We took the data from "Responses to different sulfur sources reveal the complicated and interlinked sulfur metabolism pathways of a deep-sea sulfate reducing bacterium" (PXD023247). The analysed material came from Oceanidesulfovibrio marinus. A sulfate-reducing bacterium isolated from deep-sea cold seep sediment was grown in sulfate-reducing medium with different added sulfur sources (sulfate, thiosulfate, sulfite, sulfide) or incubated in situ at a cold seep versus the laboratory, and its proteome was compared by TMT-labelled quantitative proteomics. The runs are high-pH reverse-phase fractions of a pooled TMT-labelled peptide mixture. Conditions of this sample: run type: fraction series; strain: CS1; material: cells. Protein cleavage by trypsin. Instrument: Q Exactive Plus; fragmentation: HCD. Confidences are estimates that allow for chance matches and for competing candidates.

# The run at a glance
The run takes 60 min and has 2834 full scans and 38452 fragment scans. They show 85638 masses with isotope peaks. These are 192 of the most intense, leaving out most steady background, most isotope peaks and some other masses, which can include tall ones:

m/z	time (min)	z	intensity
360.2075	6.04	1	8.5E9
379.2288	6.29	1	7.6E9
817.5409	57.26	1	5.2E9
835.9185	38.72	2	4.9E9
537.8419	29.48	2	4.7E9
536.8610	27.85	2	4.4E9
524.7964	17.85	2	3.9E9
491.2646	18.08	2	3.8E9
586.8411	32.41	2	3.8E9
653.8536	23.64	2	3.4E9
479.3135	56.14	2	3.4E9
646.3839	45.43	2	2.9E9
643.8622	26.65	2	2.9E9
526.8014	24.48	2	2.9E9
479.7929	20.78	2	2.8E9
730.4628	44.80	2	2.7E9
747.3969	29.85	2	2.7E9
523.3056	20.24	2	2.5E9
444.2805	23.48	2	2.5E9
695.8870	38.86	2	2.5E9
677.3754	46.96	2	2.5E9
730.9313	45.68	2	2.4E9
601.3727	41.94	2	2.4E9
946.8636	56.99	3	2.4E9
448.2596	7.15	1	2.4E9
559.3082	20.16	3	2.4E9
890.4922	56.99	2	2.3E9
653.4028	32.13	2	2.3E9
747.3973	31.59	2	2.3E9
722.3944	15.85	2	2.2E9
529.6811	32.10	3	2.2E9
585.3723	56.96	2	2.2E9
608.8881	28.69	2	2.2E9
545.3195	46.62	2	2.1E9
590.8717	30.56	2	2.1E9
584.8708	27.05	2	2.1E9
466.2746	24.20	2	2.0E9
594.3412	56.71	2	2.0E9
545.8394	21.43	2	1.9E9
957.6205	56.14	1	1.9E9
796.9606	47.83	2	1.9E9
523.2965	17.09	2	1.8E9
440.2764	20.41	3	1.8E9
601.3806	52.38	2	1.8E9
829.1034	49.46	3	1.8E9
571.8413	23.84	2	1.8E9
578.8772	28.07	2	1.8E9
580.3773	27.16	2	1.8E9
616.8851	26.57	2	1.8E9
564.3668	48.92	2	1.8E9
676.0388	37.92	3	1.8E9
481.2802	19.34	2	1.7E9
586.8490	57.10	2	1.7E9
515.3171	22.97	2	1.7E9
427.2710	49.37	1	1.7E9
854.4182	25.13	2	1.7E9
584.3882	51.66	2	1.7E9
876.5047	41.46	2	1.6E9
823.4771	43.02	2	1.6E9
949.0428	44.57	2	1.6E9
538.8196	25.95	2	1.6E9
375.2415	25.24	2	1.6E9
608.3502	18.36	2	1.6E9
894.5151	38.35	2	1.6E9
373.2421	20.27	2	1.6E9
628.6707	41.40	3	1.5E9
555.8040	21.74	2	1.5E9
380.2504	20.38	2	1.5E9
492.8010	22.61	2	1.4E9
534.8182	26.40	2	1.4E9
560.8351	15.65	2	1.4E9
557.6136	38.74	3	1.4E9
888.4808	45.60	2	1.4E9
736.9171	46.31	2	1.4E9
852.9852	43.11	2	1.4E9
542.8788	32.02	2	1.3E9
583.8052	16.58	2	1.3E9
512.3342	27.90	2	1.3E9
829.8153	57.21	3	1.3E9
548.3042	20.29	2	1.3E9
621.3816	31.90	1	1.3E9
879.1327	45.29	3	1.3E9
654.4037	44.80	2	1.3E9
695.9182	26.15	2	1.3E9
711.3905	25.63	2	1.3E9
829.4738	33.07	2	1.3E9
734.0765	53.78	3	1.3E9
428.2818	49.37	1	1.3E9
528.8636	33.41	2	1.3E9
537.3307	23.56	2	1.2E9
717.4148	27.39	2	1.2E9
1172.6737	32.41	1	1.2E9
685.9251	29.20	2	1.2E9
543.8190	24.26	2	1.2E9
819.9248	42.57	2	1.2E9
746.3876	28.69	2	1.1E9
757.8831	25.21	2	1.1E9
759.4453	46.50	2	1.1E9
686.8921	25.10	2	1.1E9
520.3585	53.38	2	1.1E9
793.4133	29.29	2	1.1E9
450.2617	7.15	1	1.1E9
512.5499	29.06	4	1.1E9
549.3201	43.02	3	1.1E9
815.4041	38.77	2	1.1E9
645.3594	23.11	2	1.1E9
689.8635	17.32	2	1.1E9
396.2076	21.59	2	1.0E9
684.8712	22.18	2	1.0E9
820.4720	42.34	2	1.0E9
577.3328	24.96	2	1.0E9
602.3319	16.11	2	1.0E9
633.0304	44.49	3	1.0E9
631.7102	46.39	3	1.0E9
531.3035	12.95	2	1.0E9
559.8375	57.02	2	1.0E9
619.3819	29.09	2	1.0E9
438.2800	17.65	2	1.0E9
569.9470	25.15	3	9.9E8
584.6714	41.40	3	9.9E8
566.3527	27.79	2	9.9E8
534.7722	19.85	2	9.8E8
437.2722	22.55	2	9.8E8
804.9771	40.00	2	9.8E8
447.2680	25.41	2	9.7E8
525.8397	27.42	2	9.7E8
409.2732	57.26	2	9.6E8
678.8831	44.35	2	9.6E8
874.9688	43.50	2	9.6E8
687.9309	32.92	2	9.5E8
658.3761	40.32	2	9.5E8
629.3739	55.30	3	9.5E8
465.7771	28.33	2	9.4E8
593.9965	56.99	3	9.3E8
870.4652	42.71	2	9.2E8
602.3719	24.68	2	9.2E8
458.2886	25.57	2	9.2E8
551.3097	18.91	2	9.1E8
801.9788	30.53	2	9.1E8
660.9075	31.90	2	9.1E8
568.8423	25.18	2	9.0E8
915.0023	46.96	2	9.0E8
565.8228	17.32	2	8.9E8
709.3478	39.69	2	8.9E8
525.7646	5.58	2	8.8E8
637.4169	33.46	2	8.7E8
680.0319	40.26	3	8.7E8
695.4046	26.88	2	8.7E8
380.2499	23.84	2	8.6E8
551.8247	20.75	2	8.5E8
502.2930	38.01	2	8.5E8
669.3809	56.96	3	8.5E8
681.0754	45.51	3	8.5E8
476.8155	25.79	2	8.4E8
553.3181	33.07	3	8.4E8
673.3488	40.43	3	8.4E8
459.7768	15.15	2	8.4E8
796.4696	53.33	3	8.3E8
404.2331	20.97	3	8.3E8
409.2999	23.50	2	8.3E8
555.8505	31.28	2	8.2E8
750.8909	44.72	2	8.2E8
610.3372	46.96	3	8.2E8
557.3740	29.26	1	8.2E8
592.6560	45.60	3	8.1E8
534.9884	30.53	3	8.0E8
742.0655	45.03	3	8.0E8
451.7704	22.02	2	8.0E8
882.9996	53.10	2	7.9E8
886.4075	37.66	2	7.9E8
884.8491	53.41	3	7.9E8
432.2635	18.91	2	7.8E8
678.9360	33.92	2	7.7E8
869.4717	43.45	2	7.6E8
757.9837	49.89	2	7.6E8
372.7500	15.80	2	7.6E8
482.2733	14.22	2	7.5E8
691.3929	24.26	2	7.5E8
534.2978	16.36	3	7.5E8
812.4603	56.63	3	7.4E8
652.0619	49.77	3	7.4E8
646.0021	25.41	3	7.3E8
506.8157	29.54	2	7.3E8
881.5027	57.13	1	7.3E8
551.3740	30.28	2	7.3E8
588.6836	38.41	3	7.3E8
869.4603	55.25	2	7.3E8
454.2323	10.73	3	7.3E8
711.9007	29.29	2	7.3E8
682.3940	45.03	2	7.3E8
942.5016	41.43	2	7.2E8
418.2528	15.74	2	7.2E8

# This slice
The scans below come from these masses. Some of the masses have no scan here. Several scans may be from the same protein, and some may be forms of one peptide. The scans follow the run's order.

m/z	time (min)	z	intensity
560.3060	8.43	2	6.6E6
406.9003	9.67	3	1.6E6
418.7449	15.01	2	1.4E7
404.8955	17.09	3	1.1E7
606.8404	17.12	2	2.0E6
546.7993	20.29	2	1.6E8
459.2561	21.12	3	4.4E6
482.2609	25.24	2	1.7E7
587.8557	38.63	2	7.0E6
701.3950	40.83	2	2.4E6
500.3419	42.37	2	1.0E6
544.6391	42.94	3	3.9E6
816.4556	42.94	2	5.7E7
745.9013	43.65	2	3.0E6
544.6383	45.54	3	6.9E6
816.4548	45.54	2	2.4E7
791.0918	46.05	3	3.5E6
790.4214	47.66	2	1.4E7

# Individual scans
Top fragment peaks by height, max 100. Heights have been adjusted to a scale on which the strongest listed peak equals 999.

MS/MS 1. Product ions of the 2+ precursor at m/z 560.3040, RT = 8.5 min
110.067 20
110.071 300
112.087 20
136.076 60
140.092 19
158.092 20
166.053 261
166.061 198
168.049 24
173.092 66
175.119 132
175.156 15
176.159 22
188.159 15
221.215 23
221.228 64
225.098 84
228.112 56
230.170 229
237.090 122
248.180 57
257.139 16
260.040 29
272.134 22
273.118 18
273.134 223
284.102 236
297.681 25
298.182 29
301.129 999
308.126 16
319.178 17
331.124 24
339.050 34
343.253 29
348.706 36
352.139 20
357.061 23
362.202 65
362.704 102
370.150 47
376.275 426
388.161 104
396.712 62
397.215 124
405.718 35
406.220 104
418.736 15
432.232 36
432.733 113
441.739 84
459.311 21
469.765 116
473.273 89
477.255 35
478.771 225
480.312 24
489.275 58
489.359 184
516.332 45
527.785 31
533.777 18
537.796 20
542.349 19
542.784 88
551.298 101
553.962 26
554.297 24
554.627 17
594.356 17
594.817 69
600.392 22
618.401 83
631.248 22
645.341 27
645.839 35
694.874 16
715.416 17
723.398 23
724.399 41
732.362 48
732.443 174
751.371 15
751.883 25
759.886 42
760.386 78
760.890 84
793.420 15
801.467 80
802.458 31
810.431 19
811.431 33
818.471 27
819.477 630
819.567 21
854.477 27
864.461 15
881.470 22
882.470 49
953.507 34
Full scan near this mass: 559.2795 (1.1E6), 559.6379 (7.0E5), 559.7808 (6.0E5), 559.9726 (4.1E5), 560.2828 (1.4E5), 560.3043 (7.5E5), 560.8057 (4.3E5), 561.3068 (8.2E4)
Top candidate: YHSNELK[TMT6plex]
Probability: 99%
Protein: DNA-binding protein (DQK91_06515, A0A6P1ZJR2)
Assigned peaks: 376.275 (y_1); 489.359 (y_2); 618.401 (y_3); 732.443 (y_4); 819.477 (y_5); 478.771 (y_6^2+); 301.129 (b_2); 388.161 (b_3); 631.248 (b_5); 600.392 (y_3-18); 715.416 (y_4-17); 801.467 (y_5-18); 469.765 (y_6-18^2+); 370.150 (b_3-18); 273.134 (a_2); 551.298 (p-18^2+); 225.098 (int HS); 331.124 (int SNE); 110.071 (imm H); 136.076 (imm Y); 230.170 (intact tag)

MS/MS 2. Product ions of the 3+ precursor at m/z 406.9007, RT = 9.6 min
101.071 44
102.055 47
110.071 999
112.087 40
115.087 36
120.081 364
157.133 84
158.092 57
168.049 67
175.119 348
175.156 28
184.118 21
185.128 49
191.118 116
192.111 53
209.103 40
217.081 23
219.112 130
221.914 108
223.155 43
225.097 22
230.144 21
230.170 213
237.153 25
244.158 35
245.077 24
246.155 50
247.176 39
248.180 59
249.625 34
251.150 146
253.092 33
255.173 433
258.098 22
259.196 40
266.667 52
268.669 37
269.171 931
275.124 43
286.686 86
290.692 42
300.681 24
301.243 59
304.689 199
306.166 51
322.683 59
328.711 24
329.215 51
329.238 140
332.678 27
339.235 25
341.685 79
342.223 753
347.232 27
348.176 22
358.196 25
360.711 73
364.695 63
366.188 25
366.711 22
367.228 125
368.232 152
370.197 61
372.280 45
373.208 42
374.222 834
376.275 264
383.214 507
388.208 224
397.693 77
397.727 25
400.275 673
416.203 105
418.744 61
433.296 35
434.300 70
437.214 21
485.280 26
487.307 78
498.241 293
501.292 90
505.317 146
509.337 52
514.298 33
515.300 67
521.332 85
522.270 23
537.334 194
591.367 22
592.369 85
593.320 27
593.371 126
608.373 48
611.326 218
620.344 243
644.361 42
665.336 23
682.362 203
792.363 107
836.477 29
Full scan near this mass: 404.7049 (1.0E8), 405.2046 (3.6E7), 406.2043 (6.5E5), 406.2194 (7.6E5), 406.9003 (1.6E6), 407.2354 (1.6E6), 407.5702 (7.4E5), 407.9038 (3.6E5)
Top candidate: [TMT6plex]-VAHALDHAR
Probability: 99%
Protein: Dihydropteroate synthase (folP, A0ABX6NDA0)
Assigned peaks: 175.119 (y_1); 246.155 (y_2); 383.214 (y_3); 192.111 (y_3^2+); 498.241 (y_4); 249.625 (y_4^2+); 611.326 (y_5); 306.166 (y_5^2+); 682.362 (y_6); 341.685 (y_6^2+); 329.238 (b_1); 400.275 (b_2); 537.334 (b_3); 269.171 (b_3^2+); 608.373 (b_4); 304.689 (b_4^2+); 836.477 (b_6); 418.744 (b_6^2+); 158.092 (y_1-17); 366.188 (y_3-17); 593.320 (y_5-18); 665.336 (y_6-17); 332.678 (y_6-18^2+); 301.243 (a_1); 372.280 (a_2); 509.337 (a_3); 157.133 (int AL-28); 185.128 (int AL); 209.103 (int AH); 225.097 (int DH-28); 253.092 (int DH); 437.214 (int HALD); 110.071 (imm H); 112.087 (imm R-17); 230.170 (intact tag)

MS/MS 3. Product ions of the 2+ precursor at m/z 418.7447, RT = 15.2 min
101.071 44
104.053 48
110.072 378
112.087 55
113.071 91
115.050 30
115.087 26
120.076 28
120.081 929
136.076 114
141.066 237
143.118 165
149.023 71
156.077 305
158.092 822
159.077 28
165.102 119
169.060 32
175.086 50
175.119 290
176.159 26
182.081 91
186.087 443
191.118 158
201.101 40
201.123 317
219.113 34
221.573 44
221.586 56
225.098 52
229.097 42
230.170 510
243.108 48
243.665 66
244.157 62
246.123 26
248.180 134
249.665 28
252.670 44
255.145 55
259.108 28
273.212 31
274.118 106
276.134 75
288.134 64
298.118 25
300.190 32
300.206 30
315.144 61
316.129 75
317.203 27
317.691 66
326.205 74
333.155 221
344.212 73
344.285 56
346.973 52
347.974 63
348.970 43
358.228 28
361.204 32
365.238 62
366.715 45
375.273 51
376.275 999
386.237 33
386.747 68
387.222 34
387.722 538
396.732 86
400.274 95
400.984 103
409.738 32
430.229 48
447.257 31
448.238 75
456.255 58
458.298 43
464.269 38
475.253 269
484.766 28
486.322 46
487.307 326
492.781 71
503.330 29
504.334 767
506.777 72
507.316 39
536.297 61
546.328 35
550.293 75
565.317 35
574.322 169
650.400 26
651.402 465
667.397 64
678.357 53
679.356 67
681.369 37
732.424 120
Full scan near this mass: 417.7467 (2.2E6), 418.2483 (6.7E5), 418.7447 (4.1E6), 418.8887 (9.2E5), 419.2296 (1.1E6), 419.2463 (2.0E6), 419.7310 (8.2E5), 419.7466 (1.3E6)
Top candidate: no reliable match

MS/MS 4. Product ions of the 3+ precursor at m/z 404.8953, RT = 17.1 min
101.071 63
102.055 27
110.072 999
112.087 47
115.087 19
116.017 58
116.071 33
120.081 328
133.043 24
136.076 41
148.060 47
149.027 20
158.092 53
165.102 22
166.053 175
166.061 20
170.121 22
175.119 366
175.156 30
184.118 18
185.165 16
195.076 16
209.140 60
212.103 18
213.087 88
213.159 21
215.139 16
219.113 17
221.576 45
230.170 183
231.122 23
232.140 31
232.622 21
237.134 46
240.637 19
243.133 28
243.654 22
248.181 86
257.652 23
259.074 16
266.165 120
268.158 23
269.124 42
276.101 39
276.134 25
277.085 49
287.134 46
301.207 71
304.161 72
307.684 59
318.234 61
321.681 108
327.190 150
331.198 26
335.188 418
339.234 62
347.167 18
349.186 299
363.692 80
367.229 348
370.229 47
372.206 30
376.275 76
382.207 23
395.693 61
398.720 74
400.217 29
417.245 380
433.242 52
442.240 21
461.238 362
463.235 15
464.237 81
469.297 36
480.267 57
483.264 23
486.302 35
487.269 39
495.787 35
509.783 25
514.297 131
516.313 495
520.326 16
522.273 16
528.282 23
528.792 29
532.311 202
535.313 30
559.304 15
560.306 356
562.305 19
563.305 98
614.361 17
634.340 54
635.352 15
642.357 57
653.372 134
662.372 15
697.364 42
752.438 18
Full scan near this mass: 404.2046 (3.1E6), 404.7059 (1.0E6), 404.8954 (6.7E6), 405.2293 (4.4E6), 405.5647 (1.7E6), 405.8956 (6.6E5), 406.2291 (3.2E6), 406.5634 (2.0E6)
Top candidate: [TMT6plex]-AC[Carbamidomethyl]VHVLER
Probability: 99%
Protein: GDP-L-fucose synthase (fcl, A0ABX6NF16)
Assigned peaks: 175.119 (y_1); 304.161 (y_2); 417.245 (y_3); 516.313 (y_4); 653.372 (y_5); 327.190 (y_5^2+); 752.438 (y_6); 301.207 (b_1); 461.238 (b_2); 560.306 (b_3); 697.364 (b_4); 349.186 (b_4^2+); 398.720 (b_5^2+); 158.092 (y_1-17); 287.134 (y_2-17); 400.217 (y_3-17); 433.242 (a_2); 532.311 (a_3); 185.165 (int VL-28); 209.140 (int VH-28); 213.159 (int VL); 215.139 (int LE-28); 237.134 (int VH); 243.133 (int LE); 102.055 (imm E); 110.072 (imm H); 112.087 (imm R-17); 133.043 (imm C(cam)); 230.170 (intact tag)

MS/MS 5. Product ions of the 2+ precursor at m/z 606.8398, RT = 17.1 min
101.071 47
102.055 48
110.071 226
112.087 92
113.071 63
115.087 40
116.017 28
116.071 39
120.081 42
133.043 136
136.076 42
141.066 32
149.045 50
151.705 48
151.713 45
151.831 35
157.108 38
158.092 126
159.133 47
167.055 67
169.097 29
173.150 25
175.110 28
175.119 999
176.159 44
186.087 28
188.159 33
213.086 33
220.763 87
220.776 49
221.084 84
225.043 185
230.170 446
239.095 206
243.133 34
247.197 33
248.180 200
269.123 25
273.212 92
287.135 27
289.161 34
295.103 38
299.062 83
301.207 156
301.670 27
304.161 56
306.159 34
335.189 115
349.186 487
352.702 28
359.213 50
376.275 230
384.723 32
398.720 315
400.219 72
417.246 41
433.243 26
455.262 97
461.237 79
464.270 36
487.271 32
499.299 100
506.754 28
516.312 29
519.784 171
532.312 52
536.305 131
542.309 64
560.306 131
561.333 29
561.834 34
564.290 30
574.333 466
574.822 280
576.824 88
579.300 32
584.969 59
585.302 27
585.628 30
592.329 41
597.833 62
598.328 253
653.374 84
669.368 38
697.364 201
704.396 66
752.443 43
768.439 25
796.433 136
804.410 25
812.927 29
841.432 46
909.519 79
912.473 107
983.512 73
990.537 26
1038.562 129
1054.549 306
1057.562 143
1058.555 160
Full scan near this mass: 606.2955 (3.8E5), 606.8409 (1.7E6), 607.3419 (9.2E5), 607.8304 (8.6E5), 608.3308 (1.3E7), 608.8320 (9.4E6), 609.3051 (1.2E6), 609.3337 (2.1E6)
Same neutral mass as scan 4, in a different charge state and at about the same time. The peaks in common include scan 4's b_4^2+, b_5^2+, y_1, y_2, y_3, y_4, y_5 and y_6.
Top candidate: [TMT6plex]-AC[Carbamidomethyl]VHVLER
Probability: 99%
Protein: GDP-L-fucose synthase (fcl, A0ABX6NF16)
Assigned peaks: 175.119 (y_1); 304.161 (y_2); 417.246 (y_3); 516.312 (y_4); 653.374 (y_5); 752.443 (y_6); 912.473 (y_7); 301.207 (b_1); 461.237 (b_2); 560.306 (b_3); 697.364 (b_4); 349.186 (b_4^2+); 796.433 (b_5); 398.720 (b_5^2+); 909.519 (b_6); 455.262 (b_6^2+); 1038.562 (b_7); 519.784 (b_7^2+); 157.108 (y_1-18); 158.092 (y_1-17); 287.135 (y_2-17); 400.219 (y_3-17); 273.212 (a_1); 433.243 (a_2); 532.312 (a_3); 669.368 (a_4); 768.439 (a_5); 597.833 (p-18^2+); 598.328 (p-17^2+); 243.133 (int LE); 102.055 (imm E); 110.071 (imm H); 112.087 (imm R-17); 133.043 (imm C(cam)); 230.170 (intact tag)

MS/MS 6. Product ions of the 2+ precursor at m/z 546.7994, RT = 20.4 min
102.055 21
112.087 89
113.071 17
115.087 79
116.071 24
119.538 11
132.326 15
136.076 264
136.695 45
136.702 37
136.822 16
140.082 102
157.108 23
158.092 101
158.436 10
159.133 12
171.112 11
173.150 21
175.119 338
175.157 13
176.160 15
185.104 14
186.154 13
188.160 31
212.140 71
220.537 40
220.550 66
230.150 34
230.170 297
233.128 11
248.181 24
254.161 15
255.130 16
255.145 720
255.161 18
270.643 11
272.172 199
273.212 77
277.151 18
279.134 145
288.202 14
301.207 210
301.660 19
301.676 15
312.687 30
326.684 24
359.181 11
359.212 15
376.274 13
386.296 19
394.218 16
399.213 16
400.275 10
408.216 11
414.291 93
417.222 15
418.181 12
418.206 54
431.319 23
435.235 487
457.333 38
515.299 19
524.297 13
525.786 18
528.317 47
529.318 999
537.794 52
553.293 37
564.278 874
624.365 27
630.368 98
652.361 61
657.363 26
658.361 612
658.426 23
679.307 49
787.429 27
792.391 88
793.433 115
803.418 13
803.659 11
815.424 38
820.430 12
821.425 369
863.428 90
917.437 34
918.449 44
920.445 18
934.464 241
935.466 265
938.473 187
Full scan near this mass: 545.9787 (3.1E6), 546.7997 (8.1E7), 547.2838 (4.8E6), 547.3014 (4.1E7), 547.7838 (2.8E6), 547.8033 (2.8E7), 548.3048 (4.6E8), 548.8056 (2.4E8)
Top candidate: [TMT6plex]-ALDEYPR
Probability: 99%
Protein: HD family phosphohydrolase (DQK91_03820, A0A6P1ZL16)
Assigned peaks: 175.119 (y_1); 272.172 (y_2); 435.235 (y_3); 564.278 (y_4); 679.307 (y_5); 792.391 (y_6); 301.207 (b_1); 414.291 (b_2); 529.318 (b_3); 658.361 (b_4); 821.425 (b_5); 157.108 (y_1-18); 158.092 (y_1-17); 254.161 (y_2-18); 255.145 (y_2-17); 417.222 (y_3-18); 418.206 (y_3-17); 803.418 (b_5-18); 273.212 (a_1); 386.296 (a_2); 630.368 (a_4); 793.433 (a_5); 537.794 (p-18^2+); 102.055 (imm E); 112.087 (imm R-17); 136.076 (imm Y); 230.170 (intact tag)

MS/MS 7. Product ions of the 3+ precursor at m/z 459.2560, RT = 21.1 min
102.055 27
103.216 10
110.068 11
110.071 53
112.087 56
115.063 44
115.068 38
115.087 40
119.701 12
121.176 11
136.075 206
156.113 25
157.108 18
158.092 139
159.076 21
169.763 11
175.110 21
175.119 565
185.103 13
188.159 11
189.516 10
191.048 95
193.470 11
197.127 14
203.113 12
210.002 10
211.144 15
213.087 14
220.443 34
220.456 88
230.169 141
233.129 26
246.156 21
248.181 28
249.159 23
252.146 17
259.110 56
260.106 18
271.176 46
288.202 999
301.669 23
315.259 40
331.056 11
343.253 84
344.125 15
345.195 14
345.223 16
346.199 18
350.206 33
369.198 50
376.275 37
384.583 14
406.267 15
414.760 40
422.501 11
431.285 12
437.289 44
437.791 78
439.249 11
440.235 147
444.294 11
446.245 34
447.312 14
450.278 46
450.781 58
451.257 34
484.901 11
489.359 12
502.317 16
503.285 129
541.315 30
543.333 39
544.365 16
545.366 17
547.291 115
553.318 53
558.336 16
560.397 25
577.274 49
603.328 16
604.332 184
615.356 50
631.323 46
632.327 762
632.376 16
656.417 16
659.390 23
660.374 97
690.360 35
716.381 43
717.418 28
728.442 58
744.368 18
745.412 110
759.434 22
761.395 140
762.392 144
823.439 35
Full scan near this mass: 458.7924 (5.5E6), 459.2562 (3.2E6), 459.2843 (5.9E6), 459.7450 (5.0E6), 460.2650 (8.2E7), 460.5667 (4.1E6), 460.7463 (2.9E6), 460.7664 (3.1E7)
Top candidate: [TMT6plex]-TDTIYIAGHR
Probability: 99%
Protein: GDP-L-fucose synthase (fcl, A0ABX6NF16)
Assigned peaks: 175.119 (y_1); 369.198 (y_3); 185.103 (y_3^2+); 440.235 (y_4); 553.318 (y_5); 716.381 (y_6); 446.245 (b_2); 547.291 (b_3); 660.374 (b_4); 823.439 (b_5); 157.108 (y_1-18); 158.092 (y_1-17); 632.376 (a_4); 110.071 (imm H); 112.087 (imm R-17); 136.075 (imm Y); 230.169 (intact tag)

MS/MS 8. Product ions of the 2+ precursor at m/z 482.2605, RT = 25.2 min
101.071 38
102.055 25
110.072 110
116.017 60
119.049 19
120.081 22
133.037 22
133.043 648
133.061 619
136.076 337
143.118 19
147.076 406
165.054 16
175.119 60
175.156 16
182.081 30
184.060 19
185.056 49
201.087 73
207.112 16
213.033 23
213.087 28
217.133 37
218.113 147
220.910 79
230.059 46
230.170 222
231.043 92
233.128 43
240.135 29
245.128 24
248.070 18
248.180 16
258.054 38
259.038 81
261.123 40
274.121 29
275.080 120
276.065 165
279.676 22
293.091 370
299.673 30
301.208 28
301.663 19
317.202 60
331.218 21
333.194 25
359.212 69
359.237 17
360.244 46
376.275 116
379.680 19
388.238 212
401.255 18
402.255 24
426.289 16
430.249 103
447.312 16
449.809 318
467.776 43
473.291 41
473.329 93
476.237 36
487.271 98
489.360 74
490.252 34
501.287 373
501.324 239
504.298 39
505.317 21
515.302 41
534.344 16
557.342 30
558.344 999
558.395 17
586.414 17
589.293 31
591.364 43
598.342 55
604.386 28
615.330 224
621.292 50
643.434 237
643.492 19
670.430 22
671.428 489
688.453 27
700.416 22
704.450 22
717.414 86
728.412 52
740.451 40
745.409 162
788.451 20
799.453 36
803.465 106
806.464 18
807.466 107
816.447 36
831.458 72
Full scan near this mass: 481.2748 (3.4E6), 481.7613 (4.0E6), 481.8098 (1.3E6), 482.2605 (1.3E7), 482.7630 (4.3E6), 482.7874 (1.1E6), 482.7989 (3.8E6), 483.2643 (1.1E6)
Top candidate: [TMT6plex]-SAIGLC[Carbamidomethyl]N
Probability: 98%
Protein: HD family phosphohydrolase (DQK91_03820, A0A6P1ZL16)
Assigned peaks: 133.061 (y_1); 293.091 (y_2); 317.202 (b_1); 388.238 (b_2); 501.324 (b_3); 558.344 (b_4); 671.428 (b_5); 831.458 (b_6); 275.080 (y_2-18); 276.065 (y_2-17); 360.244 (a_2); 473.329 (a_3); 643.434 (a_5); 803.465 (a_6); 133.043 (imm C(cam)); 230.170 (intact tag)

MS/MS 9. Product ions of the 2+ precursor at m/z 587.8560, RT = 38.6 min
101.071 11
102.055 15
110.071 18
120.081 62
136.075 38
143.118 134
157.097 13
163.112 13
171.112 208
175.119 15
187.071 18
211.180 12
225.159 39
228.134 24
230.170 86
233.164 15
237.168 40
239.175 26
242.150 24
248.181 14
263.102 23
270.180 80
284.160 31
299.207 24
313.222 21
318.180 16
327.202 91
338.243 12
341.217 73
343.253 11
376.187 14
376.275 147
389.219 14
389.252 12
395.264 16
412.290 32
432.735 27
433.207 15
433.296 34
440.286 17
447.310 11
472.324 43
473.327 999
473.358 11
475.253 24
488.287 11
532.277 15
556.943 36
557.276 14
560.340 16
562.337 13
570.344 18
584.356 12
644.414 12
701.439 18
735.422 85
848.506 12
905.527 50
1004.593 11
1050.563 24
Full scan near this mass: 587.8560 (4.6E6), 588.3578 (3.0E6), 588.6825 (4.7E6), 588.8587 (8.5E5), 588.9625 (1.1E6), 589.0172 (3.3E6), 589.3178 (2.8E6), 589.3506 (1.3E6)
Top candidate: AVVGLFDPK[TMT6plex]
Probability: 99%
Protein: DNA-binding protein (DQK91_06515, A0A6P1ZJR2)
Assigned peaks: 376.275 (y_1); 473.327 (y_2); 735.422 (y_4); 848.506 (y_5); 905.527 (y_6); 1004.593 (y_7); 171.112 (b_2); 270.180 (b_3); 327.202 (b_4); 440.286 (b_5); 570.344 (y_3-18); 143.118 (a_2); 299.207 (a_4); 412.290 (a_5); 157.097 (int VG); 263.102 (int FD); 318.180 (int GLF); 376.187 (int LFD); 433.207 (int GLFD); 120.081 (imm F); 230.170 (intact tag)

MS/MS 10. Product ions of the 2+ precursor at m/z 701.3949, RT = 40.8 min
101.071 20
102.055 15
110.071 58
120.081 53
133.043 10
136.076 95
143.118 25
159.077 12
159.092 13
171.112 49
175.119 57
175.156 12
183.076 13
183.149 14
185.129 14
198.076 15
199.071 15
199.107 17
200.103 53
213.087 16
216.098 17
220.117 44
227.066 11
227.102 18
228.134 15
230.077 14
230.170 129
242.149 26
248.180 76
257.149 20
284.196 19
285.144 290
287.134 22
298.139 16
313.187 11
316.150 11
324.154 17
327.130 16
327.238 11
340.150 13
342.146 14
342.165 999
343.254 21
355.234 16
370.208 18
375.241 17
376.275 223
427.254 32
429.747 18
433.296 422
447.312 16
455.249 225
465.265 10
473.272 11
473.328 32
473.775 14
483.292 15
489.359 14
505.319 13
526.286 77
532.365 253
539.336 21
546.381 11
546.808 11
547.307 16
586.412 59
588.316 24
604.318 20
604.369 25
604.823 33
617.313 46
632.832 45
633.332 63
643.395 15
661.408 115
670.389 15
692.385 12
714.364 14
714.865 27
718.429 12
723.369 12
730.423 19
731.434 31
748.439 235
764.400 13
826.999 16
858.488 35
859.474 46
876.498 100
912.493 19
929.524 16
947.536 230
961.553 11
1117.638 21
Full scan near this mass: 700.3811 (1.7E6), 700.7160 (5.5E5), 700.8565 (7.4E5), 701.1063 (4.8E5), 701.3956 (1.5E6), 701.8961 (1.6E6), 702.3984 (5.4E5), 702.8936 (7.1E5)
Top candidate: no reliable match

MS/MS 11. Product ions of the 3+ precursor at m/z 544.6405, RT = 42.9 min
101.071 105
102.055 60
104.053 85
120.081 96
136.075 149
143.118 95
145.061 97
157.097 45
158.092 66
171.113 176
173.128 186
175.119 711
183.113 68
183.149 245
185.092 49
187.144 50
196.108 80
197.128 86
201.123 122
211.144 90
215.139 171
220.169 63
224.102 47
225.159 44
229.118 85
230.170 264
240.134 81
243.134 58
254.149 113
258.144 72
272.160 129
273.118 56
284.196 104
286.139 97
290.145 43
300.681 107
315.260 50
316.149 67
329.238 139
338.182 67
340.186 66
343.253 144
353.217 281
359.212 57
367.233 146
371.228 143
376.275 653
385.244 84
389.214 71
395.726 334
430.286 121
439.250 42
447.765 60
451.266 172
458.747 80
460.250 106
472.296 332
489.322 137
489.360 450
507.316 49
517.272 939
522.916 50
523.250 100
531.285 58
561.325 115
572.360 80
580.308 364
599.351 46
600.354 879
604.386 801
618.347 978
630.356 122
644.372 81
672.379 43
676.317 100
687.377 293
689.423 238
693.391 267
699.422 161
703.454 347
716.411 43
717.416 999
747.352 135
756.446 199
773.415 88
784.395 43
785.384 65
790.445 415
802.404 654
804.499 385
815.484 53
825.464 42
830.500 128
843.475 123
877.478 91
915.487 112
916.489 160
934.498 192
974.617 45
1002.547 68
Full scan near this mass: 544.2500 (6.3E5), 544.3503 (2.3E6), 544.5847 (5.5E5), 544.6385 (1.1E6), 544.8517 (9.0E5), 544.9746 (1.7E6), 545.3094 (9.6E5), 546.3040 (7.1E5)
Top candidate: [TMT6plex]-VTMGVLN[Deamidated]GIGAVDR
Probability: 99%
Protein: DNA-binding protein (DQK91_06515, A0A6P1ZJR2)
Assigned peaks: 175.119 (y_1); 290.145 (y_2); 389.214 (y_3); 460.250 (y_4); 517.272 (y_5); 630.356 (y_6); 687.377 (y_7); 802.404 (y_8); 915.487 (y_9); 329.238 (b_1); 430.286 (b_2); 561.325 (b_3); 618.347 (b_4); 717.416 (b_5); 830.500 (b_6); 1002.547 (b_8); 158.092 (y_1-17); 273.118 (y_2-17); 784.395 (y_8-18); 785.384 (y_8-17); 689.423 (a_5); 286.139 (int LN[Deamidated]G); 104.053 (imm M); 230.170 (intact tag)

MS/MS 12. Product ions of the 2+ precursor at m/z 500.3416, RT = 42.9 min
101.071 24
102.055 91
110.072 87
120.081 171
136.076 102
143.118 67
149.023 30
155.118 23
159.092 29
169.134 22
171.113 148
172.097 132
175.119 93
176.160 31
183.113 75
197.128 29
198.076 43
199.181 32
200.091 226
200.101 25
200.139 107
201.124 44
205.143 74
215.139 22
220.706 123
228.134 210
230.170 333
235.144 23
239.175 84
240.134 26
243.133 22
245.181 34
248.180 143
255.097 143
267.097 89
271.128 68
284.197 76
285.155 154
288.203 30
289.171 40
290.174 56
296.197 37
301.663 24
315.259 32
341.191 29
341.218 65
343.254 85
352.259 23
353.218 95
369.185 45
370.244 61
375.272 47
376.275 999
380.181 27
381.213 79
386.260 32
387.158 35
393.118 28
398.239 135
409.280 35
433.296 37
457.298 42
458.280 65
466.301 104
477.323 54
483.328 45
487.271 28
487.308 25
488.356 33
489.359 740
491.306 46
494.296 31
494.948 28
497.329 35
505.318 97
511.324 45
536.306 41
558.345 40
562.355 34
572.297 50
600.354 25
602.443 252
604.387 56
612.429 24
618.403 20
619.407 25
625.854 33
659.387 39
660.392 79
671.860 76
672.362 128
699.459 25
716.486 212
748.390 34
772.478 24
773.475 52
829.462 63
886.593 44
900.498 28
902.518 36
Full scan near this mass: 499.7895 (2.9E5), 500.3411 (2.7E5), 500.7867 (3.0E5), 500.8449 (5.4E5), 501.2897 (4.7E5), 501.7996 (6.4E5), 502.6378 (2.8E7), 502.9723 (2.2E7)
Top candidate: IGLNLIK[TMT6plex]
Probability: 99%
Protein: DNA-binding protein (DQK91_06515, A0A6P1ZJR2)
Assigned peaks: 376.275 (y_1); 489.359 (y_2); 602.443 (y_3); 716.486 (y_4); 886.593 (y_6); 171.113 (b_2); 284.197 (b_3); 398.239 (b_4); 511.324 (b_5); 699.459 (y_4-17); 381.213 (b_4-17); 494.296 (b_5-17); 143.118 (a_2); 370.244 (a_4); 483.328 (a_5); 285.155 (int GLN); 341.218 (int LNL); 230.170 (intact tag)

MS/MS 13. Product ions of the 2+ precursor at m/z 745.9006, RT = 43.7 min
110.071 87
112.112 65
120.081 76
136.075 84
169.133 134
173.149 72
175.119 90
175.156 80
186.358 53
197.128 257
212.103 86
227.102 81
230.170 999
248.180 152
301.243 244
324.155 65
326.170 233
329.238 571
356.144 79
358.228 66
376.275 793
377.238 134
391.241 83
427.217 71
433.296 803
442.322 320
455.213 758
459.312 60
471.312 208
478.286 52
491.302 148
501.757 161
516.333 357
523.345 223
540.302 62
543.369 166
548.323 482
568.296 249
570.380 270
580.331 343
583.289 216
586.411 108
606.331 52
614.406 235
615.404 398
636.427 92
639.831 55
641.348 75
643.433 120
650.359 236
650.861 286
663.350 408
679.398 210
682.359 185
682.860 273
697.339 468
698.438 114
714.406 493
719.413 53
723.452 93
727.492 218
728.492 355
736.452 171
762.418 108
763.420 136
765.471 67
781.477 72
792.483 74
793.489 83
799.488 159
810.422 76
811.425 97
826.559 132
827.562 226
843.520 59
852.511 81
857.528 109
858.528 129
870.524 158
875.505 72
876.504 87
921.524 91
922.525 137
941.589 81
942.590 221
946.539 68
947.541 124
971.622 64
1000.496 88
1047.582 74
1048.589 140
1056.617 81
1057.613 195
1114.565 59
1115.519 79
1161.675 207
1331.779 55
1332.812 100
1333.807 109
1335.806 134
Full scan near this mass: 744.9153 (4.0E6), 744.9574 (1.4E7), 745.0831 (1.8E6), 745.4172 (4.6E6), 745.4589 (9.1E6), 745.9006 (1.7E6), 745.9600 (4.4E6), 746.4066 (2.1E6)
Top candidate: [TMT6plex]-FTYMLN[Deamidated]DK[TMT6plex]
Probability: 85%
Other candidates: anything else - 15%
Protein: HD family phosphohydrolase (DQK91_03820, A0A6P1ZL16)
Assigned peaks: 376.275 (y_1); 491.302 (y_2); 606.331 (y_3); 719.413 (y_4); 1114.565 (y_7); 377.238 (b_1); 478.286 (b_2); 641.348 (b_3); 1000.496 (b_6); 1115.519 (b_7); 120.081 (imm F); 136.075 (imm Y); 230.170 (intact tag)

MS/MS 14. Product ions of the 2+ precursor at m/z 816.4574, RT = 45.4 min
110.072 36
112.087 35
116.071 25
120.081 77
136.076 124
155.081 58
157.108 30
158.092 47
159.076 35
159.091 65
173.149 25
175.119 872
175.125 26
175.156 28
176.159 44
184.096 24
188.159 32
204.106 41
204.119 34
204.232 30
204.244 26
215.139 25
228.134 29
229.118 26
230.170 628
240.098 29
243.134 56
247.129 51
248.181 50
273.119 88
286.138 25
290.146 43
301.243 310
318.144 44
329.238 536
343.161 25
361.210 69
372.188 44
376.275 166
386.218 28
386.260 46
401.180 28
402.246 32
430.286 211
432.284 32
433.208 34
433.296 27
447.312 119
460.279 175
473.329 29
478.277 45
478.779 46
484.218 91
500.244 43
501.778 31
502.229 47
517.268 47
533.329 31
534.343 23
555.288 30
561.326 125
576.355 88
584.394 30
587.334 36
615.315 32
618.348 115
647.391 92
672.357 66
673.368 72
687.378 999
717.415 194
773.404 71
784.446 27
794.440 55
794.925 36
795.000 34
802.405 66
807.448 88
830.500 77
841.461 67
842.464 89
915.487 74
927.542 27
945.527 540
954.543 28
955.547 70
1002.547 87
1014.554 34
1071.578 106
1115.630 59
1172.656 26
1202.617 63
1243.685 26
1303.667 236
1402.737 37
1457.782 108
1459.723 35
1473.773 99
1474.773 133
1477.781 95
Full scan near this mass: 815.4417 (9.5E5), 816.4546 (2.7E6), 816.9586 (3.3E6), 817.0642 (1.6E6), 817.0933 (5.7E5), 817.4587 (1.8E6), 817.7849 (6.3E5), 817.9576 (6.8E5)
Same neutral mass as scan 11, at another charge, but 2 min later. Recurring here: scan 11's b_6, b_8, y_1, y_2, y_5, y_7, y_8 and y_9.
Top candidate: [TMT6plex]-VTMGVLN[Deamidated]GIGAVDR
Probability: 99%
Protein: DNA-binding protein (DQK91_06515, A0A6P1ZJR2)
Assigned peaks: 175.119 (y_1); 290.146 (y_2); 517.268 (y_5); 687.378 (y_7); 802.405 (y_8); 915.487 (y_9); 1014.554 (y_10); 1071.578 (y_11); 1202.617 (y_12); 1303.667 (y_13); 329.238 (b_1); 430.286 (b_2); 561.326 (b_3); 618.348 (b_4); 717.415 (b_5); 830.500 (b_6); 945.527 (b_7); 1002.547 (b_8); 1115.630 (b_9); 1172.656 (b_10); 1243.685 (b_11); 1457.782 (b_13); 157.108 (y_1-18); 158.092 (y_1-17); 273.119 (y_2-17); 372.188 (y_3-17); 500.244 (y_5-17); 301.243 (a_1); 533.329 (a_3); 807.448 (p-18^2+); 228.134 (int GIG); 229.118 (int LN[Deamidated]); 286.138 (int LN[Deamidated]G); 343.161 (int N[Deamidated]GIG); 112.087 (imm R-17); 230.170 (intact tag)

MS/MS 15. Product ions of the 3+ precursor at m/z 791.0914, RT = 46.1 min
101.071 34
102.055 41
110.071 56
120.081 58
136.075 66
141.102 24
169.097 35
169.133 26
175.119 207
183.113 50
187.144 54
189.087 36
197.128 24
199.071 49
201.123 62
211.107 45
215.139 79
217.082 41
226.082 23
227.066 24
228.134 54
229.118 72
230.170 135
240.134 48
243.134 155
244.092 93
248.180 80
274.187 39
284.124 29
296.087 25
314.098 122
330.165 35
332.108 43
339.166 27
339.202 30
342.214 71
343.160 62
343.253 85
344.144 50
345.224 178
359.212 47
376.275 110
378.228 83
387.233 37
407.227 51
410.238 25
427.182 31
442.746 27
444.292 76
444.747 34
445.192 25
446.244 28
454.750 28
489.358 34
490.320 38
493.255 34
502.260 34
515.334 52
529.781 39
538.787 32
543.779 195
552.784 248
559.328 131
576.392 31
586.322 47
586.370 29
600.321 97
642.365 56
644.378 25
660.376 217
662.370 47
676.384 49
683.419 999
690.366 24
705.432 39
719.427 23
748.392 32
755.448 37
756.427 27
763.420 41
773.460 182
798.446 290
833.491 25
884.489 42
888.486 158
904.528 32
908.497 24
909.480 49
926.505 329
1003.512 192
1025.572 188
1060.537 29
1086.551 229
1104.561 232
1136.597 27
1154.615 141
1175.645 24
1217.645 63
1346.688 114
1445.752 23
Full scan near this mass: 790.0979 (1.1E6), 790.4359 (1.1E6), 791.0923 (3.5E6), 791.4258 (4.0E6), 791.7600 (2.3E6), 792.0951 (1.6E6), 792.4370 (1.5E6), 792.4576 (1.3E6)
Top candidate: [TMT6plex]-ESLTLDDTLEVQDPAAVAVR
Probability: 99%
Protein: GDP-L-fucose synthase (fcl, A0ABX6NF16)
Assigned peaks: 175.119 (y_1); 274.187 (y_2); 345.224 (y_3); 444.292 (y_4); 515.334 (y_5); 586.370 (y_6); 683.419 (y_7); 342.214 (y_7^2+); 798.446 (y_8); 926.505 (y_9); 1025.572 (y_10); 1154.615 (y_11); 359.212 (b_1); 446.244 (b_2); 559.328 (b_3); 660.376 (b_4); 773.460 (b_5); 888.486 (b_6); 1003.512 (b_7); 1104.561 (b_8); 1217.645 (b_9); 1346.688 (b_10); 1445.752 (b_11); 908.497 (y_9-18); 909.480 (y_9-17); 454.750 (y_9-18^2+); 1136.597 (y_11-18); 642.365 (b_4-18); 755.448 (b_5-18); 1086.551 (b_8-18); 141.102 (int PA-28); 169.097 (int PA); 183.113 (int SL-18); 187.144 (int LT-28); 189.087 (int DT-28); 197.128 (int LT-18); 199.071 (int DT-18); 201.123 (int SL); 215.139 (int LT); 217.082 (int DT); 228.134 (int VQ); 229.118 (int LD); 240.134 (int PAA); 243.134 (int LE); 244.092 (int QD); 284.124 (int DPA); 314.098 (int DDT-18); 330.165 (int TLD); 332.108 (int DDT); 339.202 (int PAAV); 343.160 (int VQD); 344.144 (int LDD); 410.238 (int PAAVA); 445.192 (int TLDD); 101.071 (imm Q); 102.055 (imm E); 230.170 (intact tag)

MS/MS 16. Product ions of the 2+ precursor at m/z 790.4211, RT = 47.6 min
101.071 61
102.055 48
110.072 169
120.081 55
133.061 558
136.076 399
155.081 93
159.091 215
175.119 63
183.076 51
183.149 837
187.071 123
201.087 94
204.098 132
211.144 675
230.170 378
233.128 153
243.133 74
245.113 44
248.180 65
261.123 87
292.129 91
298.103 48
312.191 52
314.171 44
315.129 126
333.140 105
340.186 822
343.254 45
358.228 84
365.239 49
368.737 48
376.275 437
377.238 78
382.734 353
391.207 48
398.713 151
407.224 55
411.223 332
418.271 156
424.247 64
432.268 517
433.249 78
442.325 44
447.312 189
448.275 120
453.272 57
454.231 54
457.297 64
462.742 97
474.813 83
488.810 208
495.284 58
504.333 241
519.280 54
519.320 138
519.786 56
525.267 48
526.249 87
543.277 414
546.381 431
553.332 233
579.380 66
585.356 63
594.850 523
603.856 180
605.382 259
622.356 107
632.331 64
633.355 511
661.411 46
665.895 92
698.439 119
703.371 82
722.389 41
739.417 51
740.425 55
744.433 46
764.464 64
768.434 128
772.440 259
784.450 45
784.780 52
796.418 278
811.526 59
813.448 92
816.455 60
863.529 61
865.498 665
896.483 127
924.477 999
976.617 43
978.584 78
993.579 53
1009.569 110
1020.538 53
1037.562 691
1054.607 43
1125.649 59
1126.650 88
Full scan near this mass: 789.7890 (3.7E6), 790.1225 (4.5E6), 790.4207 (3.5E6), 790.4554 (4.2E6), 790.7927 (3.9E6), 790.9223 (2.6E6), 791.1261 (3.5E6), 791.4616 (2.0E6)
Top candidate: [TMT6plex]-FAANYQLPIEAN
Probability: 99%
Protein: HD family phosphohydrolase (DQK91_03820, A0A6P1ZL16)
Assigned peaks: 133.061 (y_1); 204.098 (y_2); 333.140 (y_3); 543.277 (y_5); 377.238 (b_1); 448.275 (b_2); 633.355 (b_4); 796.418 (b_5); 924.477 (b_6); 1037.562 (b_7); 187.071 (y_2-17); 315.129 (y_3-18); 525.267 (y_5-18); 526.249 (y_5-17); 1020.538 (b_7-17); 896.483 (a_6); 1009.569 (a_7); 314.171 (int IEA); 340.186 (int PIE); 411.223 (int PIEA); 453.272 (int LPIE); 101.071 (imm Q); 102.055 (imm E); 120.081 (imm F); 136.076 (imm Y); 230.170 (intact tag)

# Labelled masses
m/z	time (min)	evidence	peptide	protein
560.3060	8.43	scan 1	YHSNELK[TMT6plex]	DNA-binding protein (A0A6P1ZJR2)
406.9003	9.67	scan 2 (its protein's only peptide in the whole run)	[TMT6plex]-VAHALDHAR	folP (rests on one peptide)
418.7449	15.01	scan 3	unknown	-
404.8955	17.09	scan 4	[TMT6plex]-AC[Carbamidomethyl]VHVLER	fcl
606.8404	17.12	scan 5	[TMT6plex]-AC[Carbamidomethyl]VHVLER	fcl
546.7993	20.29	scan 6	[TMT6plex]-ALDEYPR	HD family phosphohydrolase (A0A6P1ZL16)
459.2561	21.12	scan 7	[TMT6plex]-TDTIYIAGHR	fcl
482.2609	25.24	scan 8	[TMT6plex]-SAIGLC[Carbamidomethyl]N	HD family phosphohydrolase (A0A6P1ZL16)
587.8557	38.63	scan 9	AVVGLFDPK[TMT6plex]	DNA-binding protein (A0A6P1ZJR2)
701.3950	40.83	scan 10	unknown	-
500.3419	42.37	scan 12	IGLNLIK[TMT6plex]	DNA-binding protein (A0A6P1ZJR2)
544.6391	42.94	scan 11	[TMT6plex]-VTMGVLN[Deamidated]GIGAVDR	DNA-binding protein (A0A6P1ZJR2)
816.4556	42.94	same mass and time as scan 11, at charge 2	[TMT6plex]-VTMGVLN[Deamidated]GIGAVDR	DNA-binding protein (A0A6P1ZJR2)
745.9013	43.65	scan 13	[TMT6plex]-FTYMLN[Deamidated]DK[TMT6plex]	HD family phosphohydrolase (A0A6P1ZL16)
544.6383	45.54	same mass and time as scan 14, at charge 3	[TMT6plex]-VTMGVLN[Deamidated]GIGAVDR	DNA-binding protein (A0A6P1ZJR2)
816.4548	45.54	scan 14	[TMT6plex]-VTMGVLN[Deamidated]GIGAVDR	DNA-binding protein (A0A6P1ZJR2)
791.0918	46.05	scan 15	[TMT6plex]-ESLTLDDTLEVQDPAAVAVR	fcl
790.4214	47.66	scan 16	[TMT6plex]-FAANYQLPIEAN	HD family phosphohydrolase (A0A6P1ZL16)

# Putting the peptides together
- Scans 1, 9, 11, 12 and 14: 4 peptides of DNA-binding protein (DQK91_06515, A0A6P1ZJR2). These scans cover residues 33-55, 59-65 and 132-138 of its 139 residues.
- Scans 4, 5, 7 and 15: 3 peptides of GDP-L-fucose synthase (fcl, A0ABX6NF16). These scans cover residues 4-13, 219-238 and 258-265 of its 350 residues.
- Scans 6, 8, 13 and 16: 4 peptides of HD family phosphohydrolase (DQK91_03820, A0A6P1ZL16). These scans cover residues 7-13, 163-174, 328-335 and 342-348 of its 439 residues.